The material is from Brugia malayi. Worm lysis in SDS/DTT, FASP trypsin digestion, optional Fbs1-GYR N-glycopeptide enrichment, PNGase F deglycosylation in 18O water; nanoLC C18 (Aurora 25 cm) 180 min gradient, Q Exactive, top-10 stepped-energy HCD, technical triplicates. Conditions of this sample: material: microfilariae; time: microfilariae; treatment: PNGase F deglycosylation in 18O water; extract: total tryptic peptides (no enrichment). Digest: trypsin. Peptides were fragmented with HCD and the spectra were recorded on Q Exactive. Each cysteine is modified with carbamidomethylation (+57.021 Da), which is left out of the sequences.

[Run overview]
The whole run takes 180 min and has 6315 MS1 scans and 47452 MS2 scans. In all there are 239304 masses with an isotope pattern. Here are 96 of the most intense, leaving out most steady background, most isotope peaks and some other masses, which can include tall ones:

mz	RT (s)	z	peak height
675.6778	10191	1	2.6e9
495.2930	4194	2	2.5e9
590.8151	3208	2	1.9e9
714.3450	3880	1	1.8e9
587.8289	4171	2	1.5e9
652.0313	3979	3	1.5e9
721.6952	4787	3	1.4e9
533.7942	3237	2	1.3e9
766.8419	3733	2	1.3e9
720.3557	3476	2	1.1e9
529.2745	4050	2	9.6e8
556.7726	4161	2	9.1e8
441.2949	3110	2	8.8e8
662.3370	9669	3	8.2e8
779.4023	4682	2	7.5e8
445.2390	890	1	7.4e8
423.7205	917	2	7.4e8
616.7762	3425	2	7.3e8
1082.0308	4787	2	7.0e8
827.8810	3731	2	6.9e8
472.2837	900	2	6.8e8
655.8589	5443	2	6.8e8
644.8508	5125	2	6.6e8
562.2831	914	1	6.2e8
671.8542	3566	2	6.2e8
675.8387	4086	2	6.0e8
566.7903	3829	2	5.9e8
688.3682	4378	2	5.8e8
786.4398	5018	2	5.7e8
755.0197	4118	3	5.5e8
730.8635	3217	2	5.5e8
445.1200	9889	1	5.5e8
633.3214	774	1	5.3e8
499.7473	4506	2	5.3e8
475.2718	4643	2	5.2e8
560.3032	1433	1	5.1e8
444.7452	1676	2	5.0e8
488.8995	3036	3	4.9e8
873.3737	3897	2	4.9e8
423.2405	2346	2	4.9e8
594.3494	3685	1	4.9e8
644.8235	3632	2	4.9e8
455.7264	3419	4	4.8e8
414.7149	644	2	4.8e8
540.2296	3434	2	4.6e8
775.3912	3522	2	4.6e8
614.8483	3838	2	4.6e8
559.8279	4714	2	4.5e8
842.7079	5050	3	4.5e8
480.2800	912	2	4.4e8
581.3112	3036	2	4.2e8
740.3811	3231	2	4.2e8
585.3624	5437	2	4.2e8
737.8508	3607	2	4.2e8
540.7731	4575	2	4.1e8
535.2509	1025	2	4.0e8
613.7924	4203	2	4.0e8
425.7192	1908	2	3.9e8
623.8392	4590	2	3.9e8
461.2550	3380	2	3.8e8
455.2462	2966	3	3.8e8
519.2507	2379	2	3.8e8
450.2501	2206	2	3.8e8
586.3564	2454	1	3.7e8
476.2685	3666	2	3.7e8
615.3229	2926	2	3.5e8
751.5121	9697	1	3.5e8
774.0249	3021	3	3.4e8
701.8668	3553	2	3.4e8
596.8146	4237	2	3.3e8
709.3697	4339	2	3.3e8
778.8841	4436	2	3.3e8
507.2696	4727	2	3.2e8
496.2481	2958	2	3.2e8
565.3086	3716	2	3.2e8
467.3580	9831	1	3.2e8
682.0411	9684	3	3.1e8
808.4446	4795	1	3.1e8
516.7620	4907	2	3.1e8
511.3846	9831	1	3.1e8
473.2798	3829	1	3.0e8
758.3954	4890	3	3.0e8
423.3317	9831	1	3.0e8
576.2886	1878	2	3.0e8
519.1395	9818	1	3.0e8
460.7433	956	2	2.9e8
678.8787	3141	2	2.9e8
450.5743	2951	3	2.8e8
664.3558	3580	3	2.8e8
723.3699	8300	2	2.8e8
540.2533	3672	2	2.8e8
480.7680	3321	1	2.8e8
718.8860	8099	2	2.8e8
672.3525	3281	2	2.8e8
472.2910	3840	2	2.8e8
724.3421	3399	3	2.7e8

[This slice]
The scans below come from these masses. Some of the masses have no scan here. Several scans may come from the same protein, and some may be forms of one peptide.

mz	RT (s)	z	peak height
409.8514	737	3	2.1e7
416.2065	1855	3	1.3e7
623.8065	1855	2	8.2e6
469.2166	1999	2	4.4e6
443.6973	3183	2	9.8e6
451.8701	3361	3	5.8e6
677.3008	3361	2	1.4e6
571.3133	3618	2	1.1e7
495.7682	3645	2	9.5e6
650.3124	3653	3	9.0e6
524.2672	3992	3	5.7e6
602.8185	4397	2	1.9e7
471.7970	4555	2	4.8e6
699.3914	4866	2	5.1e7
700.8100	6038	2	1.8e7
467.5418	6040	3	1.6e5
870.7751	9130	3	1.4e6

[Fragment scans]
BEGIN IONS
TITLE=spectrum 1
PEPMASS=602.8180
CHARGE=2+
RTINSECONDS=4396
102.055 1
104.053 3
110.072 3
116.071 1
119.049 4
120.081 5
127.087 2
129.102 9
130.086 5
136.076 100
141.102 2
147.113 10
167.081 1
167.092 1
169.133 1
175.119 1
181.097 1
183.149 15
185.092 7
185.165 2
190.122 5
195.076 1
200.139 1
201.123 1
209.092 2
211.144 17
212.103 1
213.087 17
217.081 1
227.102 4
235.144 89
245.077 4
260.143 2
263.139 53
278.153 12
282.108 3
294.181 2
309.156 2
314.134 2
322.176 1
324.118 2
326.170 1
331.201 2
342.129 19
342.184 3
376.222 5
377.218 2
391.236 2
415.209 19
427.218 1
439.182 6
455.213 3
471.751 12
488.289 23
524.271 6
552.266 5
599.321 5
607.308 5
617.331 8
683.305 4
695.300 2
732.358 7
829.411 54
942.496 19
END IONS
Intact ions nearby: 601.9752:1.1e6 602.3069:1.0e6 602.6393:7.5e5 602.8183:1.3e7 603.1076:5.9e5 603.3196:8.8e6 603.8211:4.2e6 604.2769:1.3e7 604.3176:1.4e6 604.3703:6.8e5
Assignment: YVLPDEPLMK
P(correct): 0.99
Source protein: Bm5991 (Bm5991, A0A0H5S752)
Marked peaks: 102.055 (immonium E); 104.053 (immonium M); 129.102 (y1-H2O); 130.086 (y1-NH3); 136.076 (immonium Y); 147.113 (y1); 183.149 (LP-CO internal); 185.092 (PD-CO internal); 209.092 (EP-H2O internal); 211.144 (LP internal); 213.087 (PD internal); 217.081 (DE-CO internal); 227.102 (EP internal); 235.144 (a2); 245.077 (DE internal); 260.143 (y2-H2O); 263.139 (b2); 278.153 (y2); 324.118 (PDE-H2O internal); 326.170 (LPD internal); 342.129 (PDE internal); 342.184 (PLM internal); 376.222 (b3); 391.236 (y3); 415.209 (y7++); 439.182 (PDEP internal); 455.213 (LPDE internal); 471.751 (y8++); 488.289 (y4); 552.266 (PDEPL internal); 599.321 (y5-H2O); 617.331 (y5); 683.305 (PDEPLM internal); 732.358 (y6); 829.411 (y7); 942.496 (y8)

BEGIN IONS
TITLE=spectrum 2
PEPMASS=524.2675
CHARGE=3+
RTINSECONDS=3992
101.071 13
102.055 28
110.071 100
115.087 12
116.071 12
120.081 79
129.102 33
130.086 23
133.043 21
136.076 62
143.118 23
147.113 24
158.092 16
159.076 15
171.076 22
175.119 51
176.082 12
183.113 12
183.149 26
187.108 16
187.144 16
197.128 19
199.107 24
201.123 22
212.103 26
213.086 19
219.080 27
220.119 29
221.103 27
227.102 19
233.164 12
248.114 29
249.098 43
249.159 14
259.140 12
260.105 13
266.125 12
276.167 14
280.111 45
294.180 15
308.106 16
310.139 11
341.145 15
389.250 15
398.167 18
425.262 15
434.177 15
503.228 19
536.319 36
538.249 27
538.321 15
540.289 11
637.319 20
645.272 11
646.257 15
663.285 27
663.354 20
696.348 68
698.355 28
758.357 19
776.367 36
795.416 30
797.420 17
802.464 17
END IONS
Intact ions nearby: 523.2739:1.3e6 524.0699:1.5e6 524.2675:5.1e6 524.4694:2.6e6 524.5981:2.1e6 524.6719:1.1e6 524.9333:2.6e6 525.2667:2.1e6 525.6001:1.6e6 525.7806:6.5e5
Assignment: QHPNEGIVCFLTR
P(correct): 0.90
Source protein: Serine/arginine-rich splicing factor 5 (Bm6124, A0A4E9FP68)
Marked peaks: 101.071 (a1); 102.055 (immonium E); 110.071 (immonium H); 120.081 (immonium F); 133.043 (immonium C(cam)); 158.092 (y1-NH3); 175.119 (y1); 212.103 (PN internal); 248.114 (b2-H2O); 249.098 (b2-NH3); 259.140 (y2-NH3); 260.105 (VC internal); 266.125 (b2); 276.167 (y2); 280.111 (CF-CO internal); 308.106 (CF internal); 341.145 (PNE internal); 389.250 (y3); 398.167 (PNEG internal); 536.319 (y4); 645.272 (b6-H2O); 646.257 (b6-NH3); 663.285 (b6); 696.348 (y5); 758.357 (b7-H2O); 776.367 (b7); 795.416 (y6)

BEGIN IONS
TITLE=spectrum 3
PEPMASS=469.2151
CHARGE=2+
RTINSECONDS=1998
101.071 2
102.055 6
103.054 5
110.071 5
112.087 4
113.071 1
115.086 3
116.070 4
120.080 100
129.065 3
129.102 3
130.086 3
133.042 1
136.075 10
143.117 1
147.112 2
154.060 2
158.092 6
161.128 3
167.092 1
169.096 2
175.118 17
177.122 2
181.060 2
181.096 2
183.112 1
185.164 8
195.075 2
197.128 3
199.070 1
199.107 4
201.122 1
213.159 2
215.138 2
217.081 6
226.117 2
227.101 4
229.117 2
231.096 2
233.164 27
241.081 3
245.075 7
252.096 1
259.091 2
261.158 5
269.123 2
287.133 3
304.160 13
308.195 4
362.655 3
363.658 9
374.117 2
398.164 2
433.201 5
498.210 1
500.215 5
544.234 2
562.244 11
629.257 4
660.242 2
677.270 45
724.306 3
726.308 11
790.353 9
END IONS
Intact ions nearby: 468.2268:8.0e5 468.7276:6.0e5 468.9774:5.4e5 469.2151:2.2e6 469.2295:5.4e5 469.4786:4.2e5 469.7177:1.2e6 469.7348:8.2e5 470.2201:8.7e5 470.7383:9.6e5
Assignment: FLDEEER
P(correct): 0.99
Source protein: Bm5991 (Bm5991, A0A0H5S752)
Marked peaks: 102.055 (immonium E); 112.087 (immonium R-NH3); 120.080 (immonium F); 158.092 (y1-NH3); 175.118 (y1); 201.122 (LD-CO internal); 217.081 (DE-CO internal); 229.117 (LD internal); 231.096 (EE-CO internal); 233.164 (a2); 241.081 (EE-H2O internal); 245.075 (DE internal); 259.091 (EE internal); 261.158 (b2); 287.133 (y2-NH3); 304.160 (y2); 374.117 (DEE internal); 433.201 (y3); 544.234 (y4-H2O); 562.244 (y4); 660.242 (y5-NH3); 677.270 (y5); 790.353 (y6)

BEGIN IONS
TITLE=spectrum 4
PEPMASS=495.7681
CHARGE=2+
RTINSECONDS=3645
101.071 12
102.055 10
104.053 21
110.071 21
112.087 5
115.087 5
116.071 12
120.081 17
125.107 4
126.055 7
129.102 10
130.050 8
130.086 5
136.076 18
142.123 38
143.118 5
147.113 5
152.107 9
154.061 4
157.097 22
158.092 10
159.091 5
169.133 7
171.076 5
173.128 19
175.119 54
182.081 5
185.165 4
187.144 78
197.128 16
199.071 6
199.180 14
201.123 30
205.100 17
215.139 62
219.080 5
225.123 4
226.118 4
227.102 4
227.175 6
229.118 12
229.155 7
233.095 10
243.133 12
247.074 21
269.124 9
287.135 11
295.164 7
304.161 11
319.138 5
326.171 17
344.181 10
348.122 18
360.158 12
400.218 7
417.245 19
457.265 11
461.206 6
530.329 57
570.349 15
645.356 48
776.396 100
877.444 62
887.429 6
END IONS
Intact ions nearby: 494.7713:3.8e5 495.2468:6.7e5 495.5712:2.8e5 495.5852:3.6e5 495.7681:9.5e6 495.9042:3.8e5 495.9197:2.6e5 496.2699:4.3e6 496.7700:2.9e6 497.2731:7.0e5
Assignment: ITMDIIER
P(correct): 0.99
Source protein: Bm5991 (Bm5991, A0A0H5S752)
Marked peaks: 102.055 (immonium E); 104.053 (immonium M); 112.087 (immonium R-NH3); 158.092 (y1-NH3); 175.119 (y1); 187.144 (a2); 197.128 (b2-H2O); 199.180 (II-CO internal); 201.123 (DI-CO internal); 205.100 (TM-CO internal); 215.139 (b2); 219.080 (MD-CO internal); 225.123 (IE-H2O internal); 227.175 (II internal); 229.118 (DI internal); 233.095 (TM internal); 243.133 (IE internal); 247.074 (MD internal); 287.135 (y2-NH3); 304.161 (y2); 348.122 (TMD internal); 360.158 (MDI internal); 400.218 (y3-NH3); 417.245 (y3); 461.206 (b4); 530.329 (y4); 645.356 (y5); 776.396 (y6); 877.444 (y7)

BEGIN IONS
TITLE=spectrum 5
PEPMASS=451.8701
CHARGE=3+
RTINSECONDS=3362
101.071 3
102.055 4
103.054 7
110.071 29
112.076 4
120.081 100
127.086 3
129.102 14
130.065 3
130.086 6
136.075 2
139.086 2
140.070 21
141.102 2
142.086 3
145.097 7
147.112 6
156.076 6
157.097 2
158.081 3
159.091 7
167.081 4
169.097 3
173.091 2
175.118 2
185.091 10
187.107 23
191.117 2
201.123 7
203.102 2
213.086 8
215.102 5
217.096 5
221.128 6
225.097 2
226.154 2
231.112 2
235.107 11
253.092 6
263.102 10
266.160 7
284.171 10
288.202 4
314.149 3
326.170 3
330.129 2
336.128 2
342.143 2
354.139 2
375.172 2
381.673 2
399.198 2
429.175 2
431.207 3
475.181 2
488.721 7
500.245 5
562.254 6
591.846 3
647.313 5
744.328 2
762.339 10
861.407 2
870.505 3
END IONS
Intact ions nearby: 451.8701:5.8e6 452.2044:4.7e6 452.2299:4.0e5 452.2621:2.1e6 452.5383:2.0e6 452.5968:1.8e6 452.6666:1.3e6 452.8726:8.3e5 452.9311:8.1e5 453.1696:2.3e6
Assignment: ETFDVDFTDHK
P(correct): 0.99
Source protein: Bm5991 (Bm5991, A0A0H5S752)
Marked peaks: 102.055 (a1); 110.071 (immonium H); 120.081 (immonium F); 129.102 (y1-H2O); 130.086 (y1-NH3); 147.112 (y1); 187.107 (DV-CO internal); 203.102 (a2); 213.086 (b2-H2O); 215.102 (DV internal); 225.097 (DH-CO internal); 235.107 (FD-CO internal); 253.092 (DH internal); 263.102 (FD internal); 266.160 (y2-H2O); 284.171 (y2); 330.129 (DVD internal); 336.128 (TDH-H2O internal); 354.139 (TDH internal); 375.172 (y9+++); 381.673 (y6++); 399.198 (y3); 431.207 (y7++); 475.181 (b4-H2O); 488.721 (y8++); 500.245 (y4); 562.254 (y9++); 647.313 (y5); 744.328 (y6-H2O); 762.339 (y6); 861.407 (y7)

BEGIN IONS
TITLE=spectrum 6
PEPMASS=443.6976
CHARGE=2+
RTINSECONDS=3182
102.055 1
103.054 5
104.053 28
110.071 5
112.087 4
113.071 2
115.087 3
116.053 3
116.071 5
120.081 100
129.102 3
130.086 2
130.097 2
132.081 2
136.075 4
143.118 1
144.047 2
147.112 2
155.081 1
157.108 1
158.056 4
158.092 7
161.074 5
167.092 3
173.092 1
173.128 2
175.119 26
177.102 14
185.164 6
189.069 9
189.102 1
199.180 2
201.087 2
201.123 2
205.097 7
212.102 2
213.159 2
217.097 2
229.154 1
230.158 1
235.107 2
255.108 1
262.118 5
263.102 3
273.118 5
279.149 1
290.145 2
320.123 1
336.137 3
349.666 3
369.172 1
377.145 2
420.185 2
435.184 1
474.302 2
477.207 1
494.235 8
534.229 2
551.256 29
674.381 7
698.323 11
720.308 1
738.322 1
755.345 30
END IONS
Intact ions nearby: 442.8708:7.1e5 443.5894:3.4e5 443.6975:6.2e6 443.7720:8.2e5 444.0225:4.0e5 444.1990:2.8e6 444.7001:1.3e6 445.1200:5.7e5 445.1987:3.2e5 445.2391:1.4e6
Assignment: MGFGGFDR
P(correct): 0.99
Source protein: Serine/arginine-rich splicing factor 5 (Bm6124, A0A4E9FP68)
Marked peaks: 104.053 (immonium M); 112.087 (immonium R-NH3); 120.081 (immonium F); 157.108 (y1-H2O); 158.092 (y1-NH3); 161.074 (a2); 175.119 (y1); 177.102 (GF-CO internal); 189.069 (b2); 205.097 (GF internal); 235.107 (FD-CO internal); 262.118 (GFG internal); 263.102 (FD internal); 273.118 (y2-NH3); 290.145 (y2); 320.123 (GFD internal); 336.137 (b3); 349.666 (y6++); 369.172 (y7-H2O++); 377.145 (GGFD internal); 420.185 (y3-NH3); 435.184 (precursor-NH3++); 477.207 (y4-NH3); 494.235 (y4); 534.229 (y5-NH3); 551.256 (y5); 698.323 (y6); 738.322 (y7-NH3); 755.345 (y7)

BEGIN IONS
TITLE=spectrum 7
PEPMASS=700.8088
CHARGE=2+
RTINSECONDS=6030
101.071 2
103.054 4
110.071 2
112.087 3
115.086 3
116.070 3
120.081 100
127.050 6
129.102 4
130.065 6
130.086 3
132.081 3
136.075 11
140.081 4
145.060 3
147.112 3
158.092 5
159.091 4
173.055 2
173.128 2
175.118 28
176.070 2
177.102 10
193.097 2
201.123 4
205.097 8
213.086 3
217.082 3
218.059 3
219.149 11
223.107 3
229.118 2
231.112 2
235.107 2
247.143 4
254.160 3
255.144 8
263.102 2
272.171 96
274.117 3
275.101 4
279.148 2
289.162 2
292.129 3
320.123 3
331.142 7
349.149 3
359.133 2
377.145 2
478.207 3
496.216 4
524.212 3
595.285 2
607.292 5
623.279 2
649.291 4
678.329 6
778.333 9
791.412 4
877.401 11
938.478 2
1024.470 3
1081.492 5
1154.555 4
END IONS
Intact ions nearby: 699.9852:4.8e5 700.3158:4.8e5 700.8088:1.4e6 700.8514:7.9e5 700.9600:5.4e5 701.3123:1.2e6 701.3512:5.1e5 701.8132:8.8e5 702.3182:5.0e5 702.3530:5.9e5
Assignment: N[Deamidated]GFGFVEFDDPR
P(correct): 0.98
Source protein: Serine/arginine-rich splicing factor 5 (Bm6124, A0A4E9FP68)
Marked peaks: 112.087 (immonium R-NH3); 120.081 (immonium F); 145.060 (a2); 158.092 (y1-NH3); 173.055 (b2); 175.118 (y1); 177.102 (GF-CO internal); 201.123 (VE-CO internal); 205.097 (GF internal); 213.086 (DP internal); 219.149 (FV-CO internal); 229.118 (VE internal); 235.107 (FD-CO internal); 247.143 (FV internal); 254.160 (y2-H2O); 255.144 (y2-NH3); 263.102 (FD internal); 272.171 (y2); 292.129 (a3); 320.123 (b3); 349.149 (a4); 359.133 (b4-H2O); 377.145 (b4); 496.216 (a5); 524.212 (b5); 595.285 (a6); 623.279 (b6); 649.291 (y5); 778.333 (y6); 877.401 (y7); 1024.470 (y8); 1081.492 (y9)

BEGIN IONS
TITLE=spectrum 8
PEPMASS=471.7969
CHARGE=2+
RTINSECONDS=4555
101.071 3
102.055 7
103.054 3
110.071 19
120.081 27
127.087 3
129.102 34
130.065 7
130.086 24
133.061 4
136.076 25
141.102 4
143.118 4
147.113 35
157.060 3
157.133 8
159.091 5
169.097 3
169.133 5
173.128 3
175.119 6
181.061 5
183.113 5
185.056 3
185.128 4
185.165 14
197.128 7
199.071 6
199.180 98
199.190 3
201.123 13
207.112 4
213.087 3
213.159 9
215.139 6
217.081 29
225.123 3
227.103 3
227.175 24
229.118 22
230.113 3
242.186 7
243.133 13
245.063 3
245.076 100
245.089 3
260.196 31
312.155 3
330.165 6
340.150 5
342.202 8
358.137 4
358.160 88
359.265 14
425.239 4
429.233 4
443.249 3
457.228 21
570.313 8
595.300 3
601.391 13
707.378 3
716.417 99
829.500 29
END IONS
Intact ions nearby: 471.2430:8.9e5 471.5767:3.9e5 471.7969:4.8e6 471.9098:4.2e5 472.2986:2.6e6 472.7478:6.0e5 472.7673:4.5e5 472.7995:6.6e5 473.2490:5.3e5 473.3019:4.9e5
Assignment: LLDELVLK
P(correct): 0.99
Source protein: Bm4796 (Bm4796, A0A0H5S0U8)
Marked peaks: 102.055 (immonium E); 129.102 (y1-H2O); 130.086 (y1-NH3); 147.113 (y1); 199.180 (a2); 227.175 (b2); 242.186 (y2-H2O); 260.196 (y2); 340.150 (LDE-H2O internal); 342.202 (b3); 358.160 (LDE internal); 359.265 (y3); 457.228 (DELV internal); 601.391 (y5); 716.417 (y6); 829.500 (y7)

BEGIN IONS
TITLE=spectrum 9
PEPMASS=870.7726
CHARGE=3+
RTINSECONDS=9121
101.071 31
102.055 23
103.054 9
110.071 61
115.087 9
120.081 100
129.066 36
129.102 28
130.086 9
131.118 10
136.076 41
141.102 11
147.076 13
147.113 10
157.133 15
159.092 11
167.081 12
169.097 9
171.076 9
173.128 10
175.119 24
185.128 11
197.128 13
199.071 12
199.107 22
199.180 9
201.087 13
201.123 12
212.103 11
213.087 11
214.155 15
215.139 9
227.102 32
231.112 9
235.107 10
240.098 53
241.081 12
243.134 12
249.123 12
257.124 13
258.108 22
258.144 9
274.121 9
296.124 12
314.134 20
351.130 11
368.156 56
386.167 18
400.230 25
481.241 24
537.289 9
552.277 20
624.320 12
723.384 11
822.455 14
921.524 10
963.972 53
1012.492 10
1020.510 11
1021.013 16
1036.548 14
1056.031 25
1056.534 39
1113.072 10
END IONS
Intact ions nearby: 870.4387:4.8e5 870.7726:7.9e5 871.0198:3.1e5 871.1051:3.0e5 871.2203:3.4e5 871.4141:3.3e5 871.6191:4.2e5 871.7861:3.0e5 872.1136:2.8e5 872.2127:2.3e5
Assignment: EQQIALPESFAEMVDVVVSHPQR at M+1
P(correct): 0.99
Source protein: Bm3368, isoform a (Bm3368, A0A0J9XWM0)
Marked peaks: 101.071 (immonium Q); 102.055 (a1); 110.071 (immonium H); 120.081 (immonium F); 157.133 (IA-CO internal); 175.119 (y1); 185.128 (IA internal); 199.107 (PE-CO internal); 201.087 (AE internal); 227.102 (PE internal); 235.107 (SF internal); 240.098 (b2-H2O); 241.081 (b2-NH3); 257.124 (QQ internal); 258.108 (b2); 296.124 (PES-H2O internal); 314.134 (PES internal); 368.156 (b3-H2O); 386.167 (b3); 400.230 (y3); 481.241 (b4-H2O); 537.289 (y4); 552.277 (b5-H2O); 624.320 (y5); 723.384 (y6); 822.455 (y7); 921.524 (y8); 963.972 (y17++); 1020.510 (y18++); 1021.013 (y18++ iso1); 1036.548 (y9); 1056.031 (y19++); 1056.534 (y19++ iso1)

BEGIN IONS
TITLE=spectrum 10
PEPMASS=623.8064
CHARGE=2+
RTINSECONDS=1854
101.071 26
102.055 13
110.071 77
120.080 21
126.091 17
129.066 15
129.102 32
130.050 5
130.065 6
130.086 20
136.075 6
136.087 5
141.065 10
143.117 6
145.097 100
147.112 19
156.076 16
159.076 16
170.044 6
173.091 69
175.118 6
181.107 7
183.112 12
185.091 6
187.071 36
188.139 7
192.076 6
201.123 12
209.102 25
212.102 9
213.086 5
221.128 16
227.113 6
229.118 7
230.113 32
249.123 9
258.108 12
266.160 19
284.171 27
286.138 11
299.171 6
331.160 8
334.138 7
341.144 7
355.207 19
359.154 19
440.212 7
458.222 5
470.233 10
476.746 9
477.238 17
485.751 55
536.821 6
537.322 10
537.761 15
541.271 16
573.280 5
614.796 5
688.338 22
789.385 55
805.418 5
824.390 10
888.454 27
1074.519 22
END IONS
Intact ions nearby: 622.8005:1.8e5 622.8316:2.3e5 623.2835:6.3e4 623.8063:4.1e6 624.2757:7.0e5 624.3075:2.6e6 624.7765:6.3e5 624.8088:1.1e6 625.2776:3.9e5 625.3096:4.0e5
Assignment: TAGEVTFADAHK
P(correct): 0.99
Source protein: Serine/arginine-rich splicing factor 5 (Bm6124, A0A4E9FP68)
Marked peaks: 101.071 (AG-CO internal); 102.055 (immonium E); 110.071 (immonium H); 120.080 (immonium F); 129.066 (AG internal); 129.102 (y1-H2O); 130.086 (y1-NH3); 145.097 (a2); 147.112 (y1); 159.076 (GE-CO internal); 173.091 (b2); 181.107 (AH-CO internal); 183.112 (VT-H2O internal); 187.071 (GE internal); 201.123 (VT internal); 209.102 (AH internal); 212.102 (b3-H2O); 221.128 (TF-CO internal); 229.118 (EV internal); 230.113 (b3); 249.123 (TF internal); 258.108 (AGE internal); 266.160 (y2-H2O); 284.171 (y2); 286.138 (GEV internal); 331.160 (a4); 334.138 (FAD internal); 341.144 (b4-H2O); 355.207 (y3); 359.154 (b4); 440.212 (b5-H2O); 458.222 (b5); 470.233 (y4); 537.761 (y10++); 541.271 (y5); 573.280 (y11++); 614.796 (precursor-H2O++); 688.338 (y6); 789.385 (y7); 888.454 (y8); 1074.519 (y10)

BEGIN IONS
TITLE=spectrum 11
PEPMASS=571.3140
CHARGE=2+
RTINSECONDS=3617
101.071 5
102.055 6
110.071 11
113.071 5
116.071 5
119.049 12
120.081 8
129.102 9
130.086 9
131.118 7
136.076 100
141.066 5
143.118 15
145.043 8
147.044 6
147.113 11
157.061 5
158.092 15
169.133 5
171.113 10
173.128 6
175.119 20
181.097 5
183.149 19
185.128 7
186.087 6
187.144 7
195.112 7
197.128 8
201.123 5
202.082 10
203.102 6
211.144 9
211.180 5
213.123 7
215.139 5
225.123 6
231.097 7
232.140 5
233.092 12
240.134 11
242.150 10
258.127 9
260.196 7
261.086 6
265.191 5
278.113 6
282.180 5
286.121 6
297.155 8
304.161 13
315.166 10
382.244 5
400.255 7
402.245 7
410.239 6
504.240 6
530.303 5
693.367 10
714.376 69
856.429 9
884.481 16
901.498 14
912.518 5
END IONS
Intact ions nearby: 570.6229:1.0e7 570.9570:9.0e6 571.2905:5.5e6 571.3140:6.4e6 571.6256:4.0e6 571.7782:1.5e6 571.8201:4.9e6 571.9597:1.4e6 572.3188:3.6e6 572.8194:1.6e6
Assignment: GSIGLPIAEER
P(correct): 0.99
Source protein: Bm5991 (Bm5991, A0A0H5S752)
Marked peaks: 102.055 (immonium E); 158.092 (y1-NH3); 175.119 (y1); 240.134 (b3-H2O); 282.180 (PIA internal); 297.155 (b4-H2O); 304.161 (y2); 315.166 (b4); 410.239 (b5-H2O); 504.240 (y4); 714.376 (y6); 884.481 (y8)

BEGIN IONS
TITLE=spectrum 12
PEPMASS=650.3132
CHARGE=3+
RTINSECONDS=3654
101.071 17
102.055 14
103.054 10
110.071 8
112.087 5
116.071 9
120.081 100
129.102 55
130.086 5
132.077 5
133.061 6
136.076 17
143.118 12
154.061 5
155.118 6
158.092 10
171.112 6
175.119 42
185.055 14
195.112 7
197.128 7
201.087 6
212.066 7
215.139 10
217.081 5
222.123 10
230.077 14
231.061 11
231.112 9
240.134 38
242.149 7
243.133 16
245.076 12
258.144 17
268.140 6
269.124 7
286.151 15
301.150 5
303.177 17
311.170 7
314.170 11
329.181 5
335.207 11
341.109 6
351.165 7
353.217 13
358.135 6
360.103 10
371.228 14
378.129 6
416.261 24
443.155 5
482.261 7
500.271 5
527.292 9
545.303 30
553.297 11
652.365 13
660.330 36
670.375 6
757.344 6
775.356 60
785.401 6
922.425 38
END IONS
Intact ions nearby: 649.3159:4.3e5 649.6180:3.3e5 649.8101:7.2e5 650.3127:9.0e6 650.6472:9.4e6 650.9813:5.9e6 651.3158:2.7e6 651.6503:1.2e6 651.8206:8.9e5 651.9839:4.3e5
Assignment: EKIEAVDNQFDDELQR
P(correct): 0.99
Source protein: Bm3368, isoform a (Bm3368, A0A0J9XWM0)
Marked peaks: 101.071 (immonium Q); 102.055 (a1); 112.087 (immonium R-NH3); 120.081 (immonium F); 143.118 (AV-CO internal); 158.092 (y1-NH3); 171.112 (AV internal); 175.119 (y1); 201.087 (EA internal); 215.139 (IE-CO internal); 217.081 (DE-CO internal); 230.077 (DN internal); 231.061 (DD internal); 240.134 (b2-H2O); 242.149 (LQ internal); 243.133 (IE internal); 245.076 (DE internal); 258.144 (b2); 286.151 (y2-NH3); 303.177 (y2); 314.170 (IEA internal); 353.217 (b3-H2O); 358.135 (DNQ internal); 360.103 (DDE internal); 371.228 (b3); 378.129 (FDD internal); 416.261 (y3); 482.261 (b4-H2O); 500.271 (b4); 527.292 (y4-H2O); 545.303 (y4); 553.297 (b5-H2O); 652.365 (b6-H2O); 660.330 (y5); 670.375 (b6); 757.344 (y6-H2O); 775.356 (y6); 785.401 (b7); 922.425 (y7)

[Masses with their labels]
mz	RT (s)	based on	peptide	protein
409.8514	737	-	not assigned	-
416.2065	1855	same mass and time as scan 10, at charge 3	TAGEVTFADAHK	Serine/arginine-rich splicing factor 5 (A0A4E9FP68)
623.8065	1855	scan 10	TAGEVTFADAHK	Serine/arginine-rich splicing factor 5 (A0A4E9FP68)
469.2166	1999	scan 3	FLDEEER	Bm5991 (A0A0H5S752)
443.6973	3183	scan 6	MGFGGFDR	Serine/arginine-rich splicing factor 5 (A0A4E9FP68)
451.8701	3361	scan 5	ETFDVDFTDHK	Bm5991 (A0A0H5S752)
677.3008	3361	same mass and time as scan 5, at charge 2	ETFDVDFTDHK	Bm5991 (A0A0H5S752)
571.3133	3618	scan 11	GSIGLPIAEER	Bm5991 (A0A0H5S752)
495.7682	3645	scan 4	ITMDIIER	Bm5991 (A0A0H5S752)
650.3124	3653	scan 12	EKIEAVDNQFDDELQR	Bm3368, isoform a (A0A0J9XWM0)
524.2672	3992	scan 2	QHPNEGIVCFLTR	Serine/arginine-rich splicing factor 5 (A0A4E9FP68)
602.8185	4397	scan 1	YVLPDEPLMK	Bm5991 (A0A0H5S752)
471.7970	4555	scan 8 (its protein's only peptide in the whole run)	LLDELVLK	Bm4796 (A0A0H5S0U8) (rests on one peptide)
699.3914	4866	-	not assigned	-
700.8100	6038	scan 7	N[Deamidated]GFGFVEFDDPR	Serine/arginine-rich splicing factor 5 (A0A4E9FP68)
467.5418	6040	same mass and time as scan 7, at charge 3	N[Deamidated]GFGFVEFDDPR	Serine/arginine-rich splicing factor 5 (A0A4E9FP68)
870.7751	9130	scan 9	EQQIALPESFAEMVDVVVSHPQR at M+1	Bm3368, isoform a (A0A0J9XWM0)

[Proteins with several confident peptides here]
- Scans 1, 3, 4, 5 and 11: 5 peptides of Bm5991 (Bm5991, A0A0H5S752). These scans cover residues 6-16, 44-54, 60-67, 198-207 and 231-237 of its 320 residues.
- Scans 2, 6, 7 and 10: 4 peptides of Serine/arginine-rich splicing factor 5 (Bm6124, A0A4E9FP68). These scans cover residues 39-50, 82-89 and 131-155 of its 289 residues.
- Scans 9 and 12: 2 peptides of Bm3368, isoform a (Bm3368, A0A0J9XWM0). These scans cover residues 869-884 and 1138-1160 of its 1195 residues.